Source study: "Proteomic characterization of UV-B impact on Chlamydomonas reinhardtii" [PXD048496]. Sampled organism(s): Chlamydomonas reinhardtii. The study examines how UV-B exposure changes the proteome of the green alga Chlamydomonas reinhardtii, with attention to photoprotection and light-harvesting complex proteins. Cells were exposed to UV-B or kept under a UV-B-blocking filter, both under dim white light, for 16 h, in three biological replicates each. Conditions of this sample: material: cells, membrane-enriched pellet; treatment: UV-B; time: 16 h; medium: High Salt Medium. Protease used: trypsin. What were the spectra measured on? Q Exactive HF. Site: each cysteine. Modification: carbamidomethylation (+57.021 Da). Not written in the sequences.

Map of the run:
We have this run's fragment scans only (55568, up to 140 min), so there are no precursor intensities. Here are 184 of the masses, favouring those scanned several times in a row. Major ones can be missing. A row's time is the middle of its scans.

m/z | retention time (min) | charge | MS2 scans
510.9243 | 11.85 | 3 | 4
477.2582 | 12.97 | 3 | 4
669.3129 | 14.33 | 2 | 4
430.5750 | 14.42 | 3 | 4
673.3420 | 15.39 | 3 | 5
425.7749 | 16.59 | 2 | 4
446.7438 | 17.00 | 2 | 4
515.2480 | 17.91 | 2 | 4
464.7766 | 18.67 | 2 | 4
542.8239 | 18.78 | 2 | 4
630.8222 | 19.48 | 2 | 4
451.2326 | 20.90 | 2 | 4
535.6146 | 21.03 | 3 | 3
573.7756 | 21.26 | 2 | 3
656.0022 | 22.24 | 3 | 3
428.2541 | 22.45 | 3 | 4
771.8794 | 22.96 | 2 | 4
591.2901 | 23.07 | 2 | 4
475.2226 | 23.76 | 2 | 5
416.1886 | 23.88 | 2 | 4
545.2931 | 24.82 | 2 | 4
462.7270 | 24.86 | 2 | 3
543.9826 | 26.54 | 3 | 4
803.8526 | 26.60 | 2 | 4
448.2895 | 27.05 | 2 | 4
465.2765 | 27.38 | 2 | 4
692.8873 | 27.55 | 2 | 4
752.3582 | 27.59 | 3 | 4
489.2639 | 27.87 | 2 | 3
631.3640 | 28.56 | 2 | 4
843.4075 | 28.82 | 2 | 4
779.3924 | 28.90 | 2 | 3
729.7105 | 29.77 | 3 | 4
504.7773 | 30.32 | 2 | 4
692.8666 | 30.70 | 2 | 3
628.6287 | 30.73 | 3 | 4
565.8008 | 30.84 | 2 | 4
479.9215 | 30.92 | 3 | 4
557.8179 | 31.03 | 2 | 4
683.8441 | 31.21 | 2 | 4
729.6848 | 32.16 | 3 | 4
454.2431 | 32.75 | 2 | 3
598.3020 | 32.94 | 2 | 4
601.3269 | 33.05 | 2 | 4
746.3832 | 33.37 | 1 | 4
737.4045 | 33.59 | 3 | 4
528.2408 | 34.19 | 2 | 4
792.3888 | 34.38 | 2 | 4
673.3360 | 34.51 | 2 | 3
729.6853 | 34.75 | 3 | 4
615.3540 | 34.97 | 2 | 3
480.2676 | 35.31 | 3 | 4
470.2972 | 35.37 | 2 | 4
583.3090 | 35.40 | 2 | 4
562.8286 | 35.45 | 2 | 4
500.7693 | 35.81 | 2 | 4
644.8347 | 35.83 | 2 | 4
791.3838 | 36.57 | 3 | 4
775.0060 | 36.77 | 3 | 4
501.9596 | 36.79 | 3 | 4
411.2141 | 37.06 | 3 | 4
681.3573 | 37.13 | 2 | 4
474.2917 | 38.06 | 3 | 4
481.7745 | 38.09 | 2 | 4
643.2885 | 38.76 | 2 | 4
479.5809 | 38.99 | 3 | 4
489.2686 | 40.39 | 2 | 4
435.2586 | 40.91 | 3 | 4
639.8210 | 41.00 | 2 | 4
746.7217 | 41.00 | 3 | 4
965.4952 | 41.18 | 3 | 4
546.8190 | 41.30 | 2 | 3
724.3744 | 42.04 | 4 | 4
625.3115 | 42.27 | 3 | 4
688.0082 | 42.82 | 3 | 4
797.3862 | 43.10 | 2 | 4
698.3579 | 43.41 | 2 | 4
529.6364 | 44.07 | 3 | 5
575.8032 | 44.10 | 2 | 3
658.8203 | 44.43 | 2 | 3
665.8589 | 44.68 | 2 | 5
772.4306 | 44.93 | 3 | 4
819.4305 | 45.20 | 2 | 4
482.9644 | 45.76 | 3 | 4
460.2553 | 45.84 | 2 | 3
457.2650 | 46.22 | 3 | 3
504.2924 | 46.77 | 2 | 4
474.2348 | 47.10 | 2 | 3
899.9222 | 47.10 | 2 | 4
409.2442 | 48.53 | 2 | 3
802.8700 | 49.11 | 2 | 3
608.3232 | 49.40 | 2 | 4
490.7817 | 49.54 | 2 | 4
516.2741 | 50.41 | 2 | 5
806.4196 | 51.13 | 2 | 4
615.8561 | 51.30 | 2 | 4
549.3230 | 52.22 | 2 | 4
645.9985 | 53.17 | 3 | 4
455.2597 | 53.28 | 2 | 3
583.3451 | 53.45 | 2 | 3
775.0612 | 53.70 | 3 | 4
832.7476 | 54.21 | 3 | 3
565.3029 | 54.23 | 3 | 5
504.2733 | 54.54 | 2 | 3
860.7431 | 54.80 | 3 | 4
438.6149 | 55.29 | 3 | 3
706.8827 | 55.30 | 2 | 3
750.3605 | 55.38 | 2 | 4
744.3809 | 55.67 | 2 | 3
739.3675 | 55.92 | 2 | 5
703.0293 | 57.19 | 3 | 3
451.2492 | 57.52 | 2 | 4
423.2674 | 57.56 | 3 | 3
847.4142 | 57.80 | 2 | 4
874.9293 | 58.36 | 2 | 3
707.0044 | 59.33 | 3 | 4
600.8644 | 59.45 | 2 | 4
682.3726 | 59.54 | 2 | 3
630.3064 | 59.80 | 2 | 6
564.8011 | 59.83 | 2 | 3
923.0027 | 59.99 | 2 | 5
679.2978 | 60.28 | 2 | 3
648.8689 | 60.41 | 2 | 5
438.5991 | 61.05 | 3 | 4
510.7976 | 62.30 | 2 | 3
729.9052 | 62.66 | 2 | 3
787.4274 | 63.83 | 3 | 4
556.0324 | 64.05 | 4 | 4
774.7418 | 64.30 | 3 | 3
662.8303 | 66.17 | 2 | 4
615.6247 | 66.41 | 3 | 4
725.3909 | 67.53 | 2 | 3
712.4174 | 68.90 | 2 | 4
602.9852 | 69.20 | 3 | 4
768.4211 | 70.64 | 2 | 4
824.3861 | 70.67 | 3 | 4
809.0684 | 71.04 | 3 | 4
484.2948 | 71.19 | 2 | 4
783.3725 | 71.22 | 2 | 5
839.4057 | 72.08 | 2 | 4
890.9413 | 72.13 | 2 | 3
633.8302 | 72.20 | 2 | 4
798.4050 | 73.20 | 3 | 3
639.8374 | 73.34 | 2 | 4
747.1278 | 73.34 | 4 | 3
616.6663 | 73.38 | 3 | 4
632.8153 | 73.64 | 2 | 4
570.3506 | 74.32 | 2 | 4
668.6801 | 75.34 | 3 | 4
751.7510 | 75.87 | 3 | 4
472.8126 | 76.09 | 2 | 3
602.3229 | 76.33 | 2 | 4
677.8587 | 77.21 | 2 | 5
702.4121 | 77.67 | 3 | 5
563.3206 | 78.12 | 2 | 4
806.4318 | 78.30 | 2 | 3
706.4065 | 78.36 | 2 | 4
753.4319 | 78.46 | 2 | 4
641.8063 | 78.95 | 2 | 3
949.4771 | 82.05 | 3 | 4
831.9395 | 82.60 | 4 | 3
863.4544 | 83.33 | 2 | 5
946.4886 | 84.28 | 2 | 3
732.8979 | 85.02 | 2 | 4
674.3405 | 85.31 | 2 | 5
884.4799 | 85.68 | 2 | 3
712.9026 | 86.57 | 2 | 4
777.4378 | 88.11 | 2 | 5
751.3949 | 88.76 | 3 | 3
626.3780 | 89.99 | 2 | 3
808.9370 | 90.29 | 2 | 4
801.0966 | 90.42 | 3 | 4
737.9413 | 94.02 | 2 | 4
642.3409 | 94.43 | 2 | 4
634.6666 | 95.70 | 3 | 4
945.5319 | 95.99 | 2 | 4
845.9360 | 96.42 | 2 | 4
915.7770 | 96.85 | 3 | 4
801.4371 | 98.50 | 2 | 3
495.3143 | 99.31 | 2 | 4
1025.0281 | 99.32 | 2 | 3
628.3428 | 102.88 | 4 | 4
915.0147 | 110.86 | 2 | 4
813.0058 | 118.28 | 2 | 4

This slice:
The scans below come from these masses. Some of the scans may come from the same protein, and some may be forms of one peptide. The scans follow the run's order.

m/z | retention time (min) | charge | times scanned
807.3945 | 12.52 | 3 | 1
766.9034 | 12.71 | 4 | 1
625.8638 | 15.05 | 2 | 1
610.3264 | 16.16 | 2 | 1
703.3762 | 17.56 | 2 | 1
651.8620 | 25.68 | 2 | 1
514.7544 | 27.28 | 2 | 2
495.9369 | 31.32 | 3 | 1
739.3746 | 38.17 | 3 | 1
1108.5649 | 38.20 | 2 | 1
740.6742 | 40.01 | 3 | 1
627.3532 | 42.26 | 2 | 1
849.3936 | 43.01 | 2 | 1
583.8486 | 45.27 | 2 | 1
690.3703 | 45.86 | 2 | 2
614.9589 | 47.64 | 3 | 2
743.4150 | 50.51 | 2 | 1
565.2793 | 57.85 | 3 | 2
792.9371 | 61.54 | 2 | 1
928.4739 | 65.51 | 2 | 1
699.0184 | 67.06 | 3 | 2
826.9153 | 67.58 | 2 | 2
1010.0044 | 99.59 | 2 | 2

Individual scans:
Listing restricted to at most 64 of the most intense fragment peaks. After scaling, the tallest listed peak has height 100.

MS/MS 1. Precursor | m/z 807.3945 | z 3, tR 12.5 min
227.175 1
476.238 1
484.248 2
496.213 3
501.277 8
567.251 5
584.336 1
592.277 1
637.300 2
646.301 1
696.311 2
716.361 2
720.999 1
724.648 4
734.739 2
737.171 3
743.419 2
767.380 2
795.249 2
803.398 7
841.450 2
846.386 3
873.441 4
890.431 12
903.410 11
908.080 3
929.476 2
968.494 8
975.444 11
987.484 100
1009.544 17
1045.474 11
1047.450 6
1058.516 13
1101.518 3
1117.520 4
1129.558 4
Peak identities:
987.484  y10
1058.516  y11
890.431  y9
501.277  y5
803.398  y8
1129.558  y12
484.248  y5-NH3
841.450  b10-H2O
716.361  y7
227.175  b2
584.336  b7
What it could be:
1. ILASAGASTSGSSNSAAPSSSQPASAR | fairly high
Source protein: Uncharacterized protein (CHLRE_03g173000v5, A0A2K3DX66)

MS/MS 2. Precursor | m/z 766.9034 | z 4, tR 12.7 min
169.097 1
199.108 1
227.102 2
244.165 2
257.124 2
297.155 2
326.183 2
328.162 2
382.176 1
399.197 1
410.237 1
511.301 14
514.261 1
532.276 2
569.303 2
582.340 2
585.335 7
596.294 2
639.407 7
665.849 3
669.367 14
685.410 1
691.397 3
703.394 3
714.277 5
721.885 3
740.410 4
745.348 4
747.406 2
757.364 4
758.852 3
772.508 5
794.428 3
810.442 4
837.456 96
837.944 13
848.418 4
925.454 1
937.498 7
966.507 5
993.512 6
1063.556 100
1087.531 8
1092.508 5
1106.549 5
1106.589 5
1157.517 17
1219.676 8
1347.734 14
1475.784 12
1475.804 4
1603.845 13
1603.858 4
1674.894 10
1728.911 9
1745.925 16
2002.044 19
Peak identities:
1063.556  y11
837.456  y9
2002.044  b18
1745.925  b16
1347.734  b12
669.367  y7
511.301  y5
837.944  b15++
1674.894  b15
1728.911  b16-NH3
1219.676  b11
937.498  b17++
585.335  b5
1106.589  b10
966.507  y10
740.410  y8
1603.858  b14
810.442  b7
1475.804  b13
665.849  b12-NH3++
582.340  y6
532.276  y11++
227.102  internal PE
257.124  internal QQ
297.155  internal QPA
328.162  internal QQA
326.183  y3-NH3
410.237  internal PAQL
169.097  internal PA
199.108  internal PE-CO
399.197  internal QQAA
What it could be:
1. KEQAKPQPAQLQQQAAQQPEPASAPAPAR | high
Source protein: Uncharacterized protein (CHLRE_07g329000v5, A8IHE9)

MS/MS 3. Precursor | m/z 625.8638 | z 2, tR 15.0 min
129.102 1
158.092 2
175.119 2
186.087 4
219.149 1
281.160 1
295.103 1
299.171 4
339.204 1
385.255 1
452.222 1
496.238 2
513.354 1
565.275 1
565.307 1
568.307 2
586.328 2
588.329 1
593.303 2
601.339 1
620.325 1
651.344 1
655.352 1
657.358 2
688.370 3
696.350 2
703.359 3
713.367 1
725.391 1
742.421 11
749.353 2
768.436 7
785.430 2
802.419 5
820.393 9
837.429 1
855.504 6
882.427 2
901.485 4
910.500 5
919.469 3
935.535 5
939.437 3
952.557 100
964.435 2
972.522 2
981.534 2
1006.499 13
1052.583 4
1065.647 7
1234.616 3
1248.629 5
Peak identities:
952.557  y8
742.421  y6
1065.647  y9
855.504  y7
935.535  y8-NH3
299.171  b3
186.087  b2
568.307  internal PIDNK
175.119  y1
158.092  a2
725.391  y6-NH3
385.255  y3
513.354  y4
281.160  b3-H2O
What it could be:
1. NALPIDNKPIR | high
Source protein: peptidylprolyl isomerase (CHLRE_03g189800v5, A8IRU6)

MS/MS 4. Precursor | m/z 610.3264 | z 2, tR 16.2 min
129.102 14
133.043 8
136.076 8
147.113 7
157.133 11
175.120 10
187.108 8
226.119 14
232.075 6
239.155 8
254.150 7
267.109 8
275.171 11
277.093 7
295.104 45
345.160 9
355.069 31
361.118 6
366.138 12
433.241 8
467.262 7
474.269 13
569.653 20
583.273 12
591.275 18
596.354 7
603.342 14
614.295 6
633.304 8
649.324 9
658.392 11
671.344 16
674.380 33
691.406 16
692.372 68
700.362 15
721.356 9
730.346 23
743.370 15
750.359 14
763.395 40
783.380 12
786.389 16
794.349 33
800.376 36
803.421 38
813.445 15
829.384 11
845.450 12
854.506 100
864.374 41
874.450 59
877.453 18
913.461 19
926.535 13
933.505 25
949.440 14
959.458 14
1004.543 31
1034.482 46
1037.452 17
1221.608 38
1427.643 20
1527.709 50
Peak identities:
854.506  y10
874.450  b9
295.104  b2
129.102  y1-H2O
474.269  y6
366.138  b3
275.171  y3
658.392  y8
633.304  b6
267.109  a2
147.113  y1
277.093  b2-H2O
What it could be:
1. [Formyl]-EHAPVALGAAGAK | low
Source protein: 3-isopropylmalate dehydratase (LEU1Sp, A8HYG8), if the peptide is right

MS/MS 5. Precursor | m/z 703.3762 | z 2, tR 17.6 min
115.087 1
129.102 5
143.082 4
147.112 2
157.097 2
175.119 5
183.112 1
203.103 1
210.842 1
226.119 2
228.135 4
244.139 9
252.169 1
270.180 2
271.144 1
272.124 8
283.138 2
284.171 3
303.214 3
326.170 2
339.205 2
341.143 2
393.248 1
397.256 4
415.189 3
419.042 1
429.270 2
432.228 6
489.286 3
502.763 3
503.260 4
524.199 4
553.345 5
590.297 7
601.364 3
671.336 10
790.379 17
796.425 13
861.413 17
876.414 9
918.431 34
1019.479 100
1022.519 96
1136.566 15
Peak identities:
1022.519  y9
1136.566  y10
796.425  y7
553.345  y5
129.102  a2
397.256  y3
284.171  y2
502.763  y9-H2O++
341.143  internal NPE
270.180  b3
147.112  y1
157.097  b2
252.169  b3-H2O
What it could be:
1. GVLNPEDQGVLHK | high
Source protein: DNA-directed RNA polymerase subunit beta N-terminal section (rpoB1, Q8HTL6)
Further peaks fit a co-eluting peptide: AAEITGAAESAMGPK/2 at m/z 702.34, with b2 143.082, b3 272.124, y4 432.228, y5 503.260, y6 590.297, y8 790.379, y9 861.413, y10 918.431, y11 1019.479

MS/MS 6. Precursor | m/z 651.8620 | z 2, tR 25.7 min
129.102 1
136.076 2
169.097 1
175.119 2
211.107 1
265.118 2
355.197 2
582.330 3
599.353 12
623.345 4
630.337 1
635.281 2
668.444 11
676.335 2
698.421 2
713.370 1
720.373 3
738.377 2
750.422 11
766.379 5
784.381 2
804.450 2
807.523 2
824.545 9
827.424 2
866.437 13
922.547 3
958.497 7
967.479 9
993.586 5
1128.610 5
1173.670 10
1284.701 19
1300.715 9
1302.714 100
Peak identities:
1302.714  precursor
668.444  y6
1173.670  y10
824.545  y7
958.497  b8
1128.610  b10
993.586  y9-NH3
922.547  y8-NH3
635.281  b5
265.118  a2
807.523  y7-NH3
136.076  Imm-Y
175.119  y1
What it could be:
1. EYADRPLLLGR | high
Source protein: peptidylprolyl isomerase (CHLRE_03g189800v5, A8IRU6)

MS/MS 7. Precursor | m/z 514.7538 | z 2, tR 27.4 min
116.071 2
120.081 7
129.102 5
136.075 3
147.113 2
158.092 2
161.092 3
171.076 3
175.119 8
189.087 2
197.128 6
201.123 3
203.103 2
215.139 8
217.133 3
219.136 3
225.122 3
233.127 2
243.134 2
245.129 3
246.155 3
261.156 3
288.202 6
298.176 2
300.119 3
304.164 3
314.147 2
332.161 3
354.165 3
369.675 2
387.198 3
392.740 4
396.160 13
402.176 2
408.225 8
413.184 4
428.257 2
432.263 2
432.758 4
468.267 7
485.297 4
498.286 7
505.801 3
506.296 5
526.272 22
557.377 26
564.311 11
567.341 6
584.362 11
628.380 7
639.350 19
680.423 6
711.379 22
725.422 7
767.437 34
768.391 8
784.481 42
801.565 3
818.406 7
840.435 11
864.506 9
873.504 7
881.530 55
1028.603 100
Peak identities:
711.379  y6
564.311  y5
840.435  y7
408.225  y3
120.081  Imm-F
129.102  y1-H2O
261.156  y2
171.076  b2-H2O
161.092  a2
300.119  b3-H2O
147.113  y1
189.087  b2
What it could be:
1. STEFGVFNK | fairly high
Source protein: DNA-directed RNA polymerase subunit beta N-terminal section (rpoB1, Q8HTL6)

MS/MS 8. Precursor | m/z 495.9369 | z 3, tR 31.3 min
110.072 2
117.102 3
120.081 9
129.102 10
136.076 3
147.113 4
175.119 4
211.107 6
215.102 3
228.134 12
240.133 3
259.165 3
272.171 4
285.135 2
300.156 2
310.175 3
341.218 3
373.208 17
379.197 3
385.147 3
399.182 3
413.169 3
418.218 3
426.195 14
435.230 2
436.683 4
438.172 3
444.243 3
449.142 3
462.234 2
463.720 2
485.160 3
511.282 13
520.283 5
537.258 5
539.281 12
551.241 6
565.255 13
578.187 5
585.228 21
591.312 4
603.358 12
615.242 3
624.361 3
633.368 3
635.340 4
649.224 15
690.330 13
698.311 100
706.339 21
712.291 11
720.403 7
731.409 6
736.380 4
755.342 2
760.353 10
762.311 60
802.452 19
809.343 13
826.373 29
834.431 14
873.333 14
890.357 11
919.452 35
Peak identities:
706.339  y6
373.208  y3
426.195  b4
834.431  y7
511.282  a5
539.281  b5
129.102  y1-H2O
120.081  Imm-F
635.340  b6-NH3
591.312  y5
147.113  y1
240.133  b2
444.243  y4
What it could be:
1. [Gln->pyro-Glu]-QKDAIIKDFAPEK | high
Source protein: peptidylprolyl isomerase (CHLRE_03g189800v5, A8IRU6)

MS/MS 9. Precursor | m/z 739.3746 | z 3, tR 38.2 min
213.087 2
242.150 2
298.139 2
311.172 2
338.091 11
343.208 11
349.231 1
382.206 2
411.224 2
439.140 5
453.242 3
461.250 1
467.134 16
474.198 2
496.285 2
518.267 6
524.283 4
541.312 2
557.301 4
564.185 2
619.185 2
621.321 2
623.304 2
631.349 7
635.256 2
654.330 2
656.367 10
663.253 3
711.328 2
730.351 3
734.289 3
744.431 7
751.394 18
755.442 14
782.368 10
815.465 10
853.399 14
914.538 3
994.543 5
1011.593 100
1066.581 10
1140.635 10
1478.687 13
Peak identities:
755.442  y7
853.399  b10
343.208  y3
782.368  b9
1066.581  y10
656.367  y6
524.283  b7
557.301  y5
453.242  b6
298.139  internal EAP
311.172  b4
496.285  a7
411.224  internal PDVV
382.206  b5
What it could be:
1. APAAAAAEEAPAEPDVVVVDPAR | high
Source protein: TRAM domain-containing protein (CHLRE_12g501100v5, A0A2K3D379)

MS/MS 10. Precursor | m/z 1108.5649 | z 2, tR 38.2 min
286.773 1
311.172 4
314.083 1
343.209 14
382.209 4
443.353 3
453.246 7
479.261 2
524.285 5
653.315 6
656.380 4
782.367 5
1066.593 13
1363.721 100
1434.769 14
The same neutral mass as scan 9, at another charge and at about the same time. Recurring here: scan 9's b4, b5, b6, b7, b9, y3, y6 and y10.
Peak identities:
1363.721  y13
343.209  y3
1434.769  y14
1066.593  y10
453.246  b6
782.367  b9
524.285  b7
656.380  y6
311.172  b4
382.209  b5
What it could be:
1. APAAAAAEEAPAEPDVVVVDPAR | fairly high
Source protein: TRAM domain-containing protein (CHLRE_12g501100v5, A0A2K3D379)

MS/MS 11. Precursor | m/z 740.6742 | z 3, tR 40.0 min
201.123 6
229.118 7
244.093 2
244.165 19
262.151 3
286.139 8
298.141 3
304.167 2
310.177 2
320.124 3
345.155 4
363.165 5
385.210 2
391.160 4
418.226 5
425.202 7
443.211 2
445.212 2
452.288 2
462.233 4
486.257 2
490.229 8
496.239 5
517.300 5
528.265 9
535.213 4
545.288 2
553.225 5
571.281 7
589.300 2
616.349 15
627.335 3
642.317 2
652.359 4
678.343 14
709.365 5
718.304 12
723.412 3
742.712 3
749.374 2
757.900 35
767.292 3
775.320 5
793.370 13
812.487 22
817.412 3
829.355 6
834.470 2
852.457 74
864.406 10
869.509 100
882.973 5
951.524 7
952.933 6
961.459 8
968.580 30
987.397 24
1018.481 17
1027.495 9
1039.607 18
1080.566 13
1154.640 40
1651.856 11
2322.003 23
Peak identities:
244.165  y2
1018.481  y10
678.343  y6
793.370  y7
864.406  y8
490.229  b5
961.459  y9
571.281  b6-H2O
363.165  a4
462.233  a5
391.160  b4
589.300  b6
244.093  b3
What it could be:
1. ADGFVVQTGDPDGPADGYVDPK | fairly high
Source protein: peptidylprolyl isomerase (CHLRE_03g189800v5, A8IRU6)
Further peaks fit a co-eluting peptide: EVVDAVGPVVVEAAK/2 at m/z 741.41, with b2 229.118, y4 418.226, b4 443.211, y5 517.300, y8 812.487, y9 869.509, y10 968.580, y11 1039.607, y12 1154.640

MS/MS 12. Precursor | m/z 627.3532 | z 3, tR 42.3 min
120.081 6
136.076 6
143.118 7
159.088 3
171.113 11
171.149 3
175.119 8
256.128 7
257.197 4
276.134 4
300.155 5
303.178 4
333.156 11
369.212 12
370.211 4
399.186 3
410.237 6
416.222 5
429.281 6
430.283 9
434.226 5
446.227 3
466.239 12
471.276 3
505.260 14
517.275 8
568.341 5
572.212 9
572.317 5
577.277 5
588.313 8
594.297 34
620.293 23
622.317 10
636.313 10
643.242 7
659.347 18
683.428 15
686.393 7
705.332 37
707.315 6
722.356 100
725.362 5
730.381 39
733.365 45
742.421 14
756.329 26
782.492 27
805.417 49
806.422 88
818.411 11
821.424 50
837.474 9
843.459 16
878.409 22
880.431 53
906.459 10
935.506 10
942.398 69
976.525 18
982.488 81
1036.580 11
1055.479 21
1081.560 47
Peak identities:
730.381  y8
659.347  y7
843.459  y9
1036.580  b11
837.474  b9
175.119  y1
588.313  y6
517.275  y5
410.237  b9-H2O++
568.341  b6
446.227  y4
What it could be:
1. KAAVPTPTAAQLAAAAAEAR picked at isotope +1 | medium
Source protein: Uncharacterized protein (CHLRE_03g173000v5, A0A2K3DX66), if the peptide is right

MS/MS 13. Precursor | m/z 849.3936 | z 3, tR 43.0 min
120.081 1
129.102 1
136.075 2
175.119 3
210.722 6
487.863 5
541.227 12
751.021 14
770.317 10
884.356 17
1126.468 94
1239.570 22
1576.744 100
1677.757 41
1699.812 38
Peak identities:
1126.468  y11
1239.570  y12
884.356  y8
541.227  b9++
770.317  y7
175.119  y1
136.075  Imm-Y
120.081  Imm-F
What it could be:
1. EGEM[Oxidation]KTEYPIIIGGQNFGCGSSR | fairly high
Source protein: 3-isopropylmalate dehydratase (LEU1Sp, A8HYG8)

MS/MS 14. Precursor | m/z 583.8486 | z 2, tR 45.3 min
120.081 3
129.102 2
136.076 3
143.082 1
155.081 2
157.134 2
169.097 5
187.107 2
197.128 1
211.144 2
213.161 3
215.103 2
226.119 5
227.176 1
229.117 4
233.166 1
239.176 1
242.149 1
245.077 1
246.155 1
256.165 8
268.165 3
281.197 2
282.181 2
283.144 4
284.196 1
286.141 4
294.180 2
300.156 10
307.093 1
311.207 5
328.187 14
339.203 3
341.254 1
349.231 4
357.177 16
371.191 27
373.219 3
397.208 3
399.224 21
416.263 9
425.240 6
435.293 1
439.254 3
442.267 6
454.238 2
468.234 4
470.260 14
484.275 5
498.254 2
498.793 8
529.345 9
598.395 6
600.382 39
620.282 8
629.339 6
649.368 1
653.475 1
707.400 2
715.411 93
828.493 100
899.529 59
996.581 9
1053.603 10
Peak identities:
828.493  y8
715.411  y7
899.529  y9
600.382  y6
371.191  internal ALDA
300.156  internal ALD
1053.603  y11
529.345  y5
416.263  y4
996.581  y10
498.793  y10++
256.165  internal AIA
311.207  a4
169.097  internal PA
226.119  internal GPA
229.117  internal LD
397.208  internal PALD
339.203  b4
268.165  b3
282.181  internal PAL
155.081  internal GP
242.149  internal AVA
246.155  y2
284.196  internal IAV
What it could be:
1. LGPALDAIAVAR | high
Source protein: TRAM domain-containing protein (CHLRE_12g501100v5, A0A2K3D379)

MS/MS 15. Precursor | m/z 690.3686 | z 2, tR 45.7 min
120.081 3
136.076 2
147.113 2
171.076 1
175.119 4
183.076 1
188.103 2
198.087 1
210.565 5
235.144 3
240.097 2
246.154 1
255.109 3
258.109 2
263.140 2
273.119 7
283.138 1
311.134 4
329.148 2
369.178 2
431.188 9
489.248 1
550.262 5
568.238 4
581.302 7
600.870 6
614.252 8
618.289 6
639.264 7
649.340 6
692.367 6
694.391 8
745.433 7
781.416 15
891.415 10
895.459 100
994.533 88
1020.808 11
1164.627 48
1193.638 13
Peak identities:
895.459  y8
994.533  y9
1164.627  y11
781.416  y7
694.391  y6
581.302  y5
273.119  b3
175.119  y1
255.109  b3-H2O
136.076  Imm-Y
369.178  b4-NH3
188.103  a2
489.248  y9-NH3++
198.087  b2-H2O
246.154  y2
What it could be:
1. NTGLVNSLTAYAR | high
Source protein: DNA-directed RNA polymerase subunit beta N-terminal section (rpoB1, Q8HTL6)

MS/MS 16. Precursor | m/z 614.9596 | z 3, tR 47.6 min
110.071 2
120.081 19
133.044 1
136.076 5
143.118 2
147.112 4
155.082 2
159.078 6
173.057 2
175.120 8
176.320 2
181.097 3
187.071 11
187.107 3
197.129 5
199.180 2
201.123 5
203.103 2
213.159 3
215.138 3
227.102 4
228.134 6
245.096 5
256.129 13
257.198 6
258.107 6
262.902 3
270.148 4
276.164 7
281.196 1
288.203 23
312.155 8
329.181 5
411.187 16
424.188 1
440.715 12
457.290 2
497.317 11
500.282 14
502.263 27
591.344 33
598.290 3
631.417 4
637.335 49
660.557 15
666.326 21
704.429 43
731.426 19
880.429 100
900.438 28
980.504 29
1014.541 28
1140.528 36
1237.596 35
Peak identities:
880.429  y8
637.335  y5
288.203  y2
120.081  Imm-F
500.282  y4
440.715  y8++
175.120  y1
228.134  internal AVG
258.107  internal ADA
173.057  b2
110.071  Imm-H
What it could be:
1. DGFTSVADAVGADHPDIR | fairly high
Source protein: Dihydroorotate dehydrogenase (quinone), mitochondrial (CHLRE_03g199423v5, A0A2K3DZJ5)

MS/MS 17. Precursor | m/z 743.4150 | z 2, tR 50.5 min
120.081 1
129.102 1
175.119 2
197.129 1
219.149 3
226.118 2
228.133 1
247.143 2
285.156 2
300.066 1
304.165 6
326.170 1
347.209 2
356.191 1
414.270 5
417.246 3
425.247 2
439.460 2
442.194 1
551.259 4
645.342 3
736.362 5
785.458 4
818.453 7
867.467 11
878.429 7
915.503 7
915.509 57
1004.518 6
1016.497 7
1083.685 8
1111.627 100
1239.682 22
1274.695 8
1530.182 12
Peak identities:
1111.627  y10
915.509  y8
1239.682  y12
818.453  y7
304.165  b3
219.149  a2
247.143  b2
175.119  y1
226.118  internal GAP
120.081  Imm-F
228.133  internal VGA
197.129  internal PV
What it could be:
1. FVGAPVPCGVIITR | fairly high
Source protein: Serine decarboxylase (CHLRE_01g038250v5, A0A2K3E765)

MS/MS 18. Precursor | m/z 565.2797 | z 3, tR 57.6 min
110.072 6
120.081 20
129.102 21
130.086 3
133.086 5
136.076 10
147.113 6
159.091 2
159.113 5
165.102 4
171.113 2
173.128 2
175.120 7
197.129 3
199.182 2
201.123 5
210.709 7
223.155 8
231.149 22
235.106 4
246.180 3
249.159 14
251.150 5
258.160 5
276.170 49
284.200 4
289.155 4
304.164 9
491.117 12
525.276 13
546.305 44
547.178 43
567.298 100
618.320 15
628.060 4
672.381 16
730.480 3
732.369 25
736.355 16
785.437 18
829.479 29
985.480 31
Peak identities: -
What it could be: no peptide assigned

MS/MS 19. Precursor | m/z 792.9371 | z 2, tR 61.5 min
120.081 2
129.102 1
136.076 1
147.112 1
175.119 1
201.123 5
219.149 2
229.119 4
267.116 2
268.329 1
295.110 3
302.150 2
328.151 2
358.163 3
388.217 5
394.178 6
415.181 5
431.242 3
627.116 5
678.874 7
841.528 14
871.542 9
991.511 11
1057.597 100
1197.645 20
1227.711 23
Peak identities:
1057.597  y10
1227.711  y12
1197.645  b11
841.528  y8
678.874  y13++
201.123  a2
415.181  b4
388.217  y4
229.119  b2
358.163  b3
129.102  y1-H2O
147.112  y1
What it could be:
1. DLEGISEALRIPGSK | high
Source protein: peptidylprolyl isomerase (CHLRE_03g189800v5, A8IRU6)

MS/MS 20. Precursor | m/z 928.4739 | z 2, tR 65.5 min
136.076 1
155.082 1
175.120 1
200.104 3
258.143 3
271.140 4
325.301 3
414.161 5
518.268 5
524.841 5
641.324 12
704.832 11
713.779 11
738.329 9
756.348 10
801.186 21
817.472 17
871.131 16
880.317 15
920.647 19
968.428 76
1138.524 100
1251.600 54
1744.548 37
Peak identities:
1138.524  y10
968.428  y8
1251.600  y11
641.324  y5
756.348  y6
738.329  y6-H2O
258.143  b3
175.120  y1
136.076  Imm-Y
What it could be:
1. LGSYALIGLPDDTYTTR | fairly high
Source protein: 3-isopropylmalate dehydratase (LEU1Sp, A8HYG8)

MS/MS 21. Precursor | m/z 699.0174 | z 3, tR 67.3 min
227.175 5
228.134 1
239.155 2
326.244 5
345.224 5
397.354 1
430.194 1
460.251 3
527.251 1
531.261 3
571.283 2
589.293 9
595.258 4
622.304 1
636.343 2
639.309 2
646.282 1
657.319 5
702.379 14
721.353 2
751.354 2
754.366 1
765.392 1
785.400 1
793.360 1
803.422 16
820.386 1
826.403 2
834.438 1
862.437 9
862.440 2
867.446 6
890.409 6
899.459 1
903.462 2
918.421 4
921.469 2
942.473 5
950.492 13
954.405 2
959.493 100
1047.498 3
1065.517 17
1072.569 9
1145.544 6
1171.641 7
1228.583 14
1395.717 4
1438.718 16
Peak identities:
1065.517  y9
1438.718  y12
803.422  y7
1228.583  y10
702.379  y6
950.492  y8
589.293  y5
1145.544  b10
657.319  b6
345.224  y3
460.251  y4
1047.498  y9-H2O
639.309  b6-H2O
571.283  y5-H2O
430.194  internal GDKE
228.134  b2
754.366  b7
What it could be:
1. VQGDKEPIYDFTLEDLGR | high
Source protein: peptidylprolyl isomerase (CHLRE_03g189800v5, A8IRU6)
Further peaks fit a co-eluting peptide: LLVIPPELGYGAR/2 at m/z 699.41, with b2 227.175, b3 326.244, y6 636.343, y7 765.392, y8 862.440, y9 959.493, y11 1171.641

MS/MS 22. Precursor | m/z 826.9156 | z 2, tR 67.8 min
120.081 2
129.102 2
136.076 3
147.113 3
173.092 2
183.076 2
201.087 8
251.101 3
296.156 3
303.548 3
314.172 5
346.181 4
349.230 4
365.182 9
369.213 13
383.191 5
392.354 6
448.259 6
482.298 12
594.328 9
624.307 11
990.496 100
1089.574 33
Peak identities:
990.496  y9
201.087  b2
448.259  y4
383.191  b4-H2O
314.172  b3
136.076  Imm-Y
147.113  y1
129.102  y1-H2O
183.076  b2-H2O
173.092  a2
What it could be:
1. EALSYVGNIEEAMVK | fairly high
Source protein: peptidylprolyl isomerase (CHLRE_03g189800v5, A8IRU6)

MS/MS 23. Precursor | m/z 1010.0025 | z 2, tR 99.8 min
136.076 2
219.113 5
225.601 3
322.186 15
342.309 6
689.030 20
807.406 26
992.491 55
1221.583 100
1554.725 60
Peak identities:
1221.583  y11
1554.725  y14
992.491  y9
807.406  y7
322.186  y2
219.113  b2
136.076  Imm-Y
What it could be:
1. FAVFGYITQGQDALADFR | fairly high
Source protein: peptidylprolyl isomerase (CHLRE_03g189800v5, A8IRU6)

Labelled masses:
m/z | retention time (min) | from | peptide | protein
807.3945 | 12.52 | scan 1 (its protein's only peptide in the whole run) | ILASAGASTSGSSNSAAPSSSQPASAR | Uncharacterized protein (A0A2K3DX66) (rests on one peptide)
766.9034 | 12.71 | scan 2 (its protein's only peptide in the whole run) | KEQAKPQPAQLQQQAAQQPEPASAPAPAR | Uncharacterized protein (A8IHE9) (rests on one peptide)
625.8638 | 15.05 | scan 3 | NALPIDNKPIR | peptidylprolyl isomerase (A8IRU6)
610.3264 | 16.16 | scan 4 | [Formyl]-EHAPVALGAAGAK (uncertain) | LEU1Sp, if the peptide is right
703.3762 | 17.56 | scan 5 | GVLNPEDQGVLHK | rpoB1
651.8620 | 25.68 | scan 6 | EYADRPLLLGR | peptidylprolyl isomerase (A8IRU6)
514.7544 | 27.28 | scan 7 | STEFGVFNK | rpoB1
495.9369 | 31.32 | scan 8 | [Gln->pyro-Glu]-QKDAIIKDFAPEK | peptidylprolyl isomerase (A8IRU6)
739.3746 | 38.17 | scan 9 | APAAAAAEEAPAEPDVVVVDPAR | TRAM domain-containing protein (A0A2K3D379)
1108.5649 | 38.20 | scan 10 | APAAAAAEEAPAEPDVVVVDPAR | TRAM domain-containing protein (A0A2K3D379)
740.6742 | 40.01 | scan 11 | ADGFVVQTGDPDGPADGYVDPK | peptidylprolyl isomerase (A8IRU6)
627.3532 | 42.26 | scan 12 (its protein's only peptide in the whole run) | KAAVPTPTAAQLAAAAAEAR picked at isotope +1 (uncertain) | Uncharacterized protein (A0A2K3DX66), if the peptide is right (rests on one peptide)
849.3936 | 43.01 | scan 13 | EGEM[Oxidation]KTEYPIIIGGQNFGCGSSR | LEU1Sp
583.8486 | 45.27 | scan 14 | LGPALDAIAVAR | TRAM domain-containing protein (A0A2K3D379)
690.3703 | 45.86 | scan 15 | NTGLVNSLTAYAR | rpoB1
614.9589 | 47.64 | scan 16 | DGFTSVADAVGADHPDIR | Dihydroorotate dehydrogenase (quinone), mitochondrial (A0A2K3DZJ5)
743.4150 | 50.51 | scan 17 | FVGAPVPCGVIITR | Serine decarboxylase (A0A2K3E765)
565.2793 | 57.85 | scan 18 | unlabelled | -
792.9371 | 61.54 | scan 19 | DLEGISEALRIPGSK | peptidylprolyl isomerase (A8IRU6)
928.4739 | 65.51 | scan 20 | LGSYALIGLPDDTYTTR | LEU1Sp
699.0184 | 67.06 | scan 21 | VQGDKEPIYDFTLEDLGR | peptidylprolyl isomerase (A8IRU6)
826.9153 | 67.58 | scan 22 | EALSYVGNIEEAMVK | peptidylprolyl isomerase (A8IRU6)
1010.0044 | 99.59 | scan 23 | FAVFGYITQGQDALADFR | peptidylprolyl isomerase (A8IRU6)

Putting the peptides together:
- Scans 3, 6, 8, 11, 19, 21, 22 and 23: 8 peptides of peptidylprolyl isomerase (CHLRE_03g189800v5, A8IRU6). These scans cover residues 89-99, 104-118, 137-149, 185-199, 208-218, 272-293, 306-323 and 375-392 of its 413 residues.
- Scans 5, 7 and 15: 3 peptides of DNA-directed RNA polymerase subunit beta N-terminal section (rpoB1, Q8HTL6). These scans cover residues 72-93 and 650-662 of its 822 residues.
- Scans 9, 10 and 14: 2 peptides of TRAM domain-containing protein (CHLRE_12g501100v5, A0A2K3D379). These scans cover residues 249-260 and 628-650 of its 721 residues.
- Scans 13 and 20: 2 peptides of 3-isopropylmalate dehydratase (LEU1Sp, A8HYG8). These scans cover residues 71-87 and 91-113 of its 214 residues. Scan 4 may belong here too.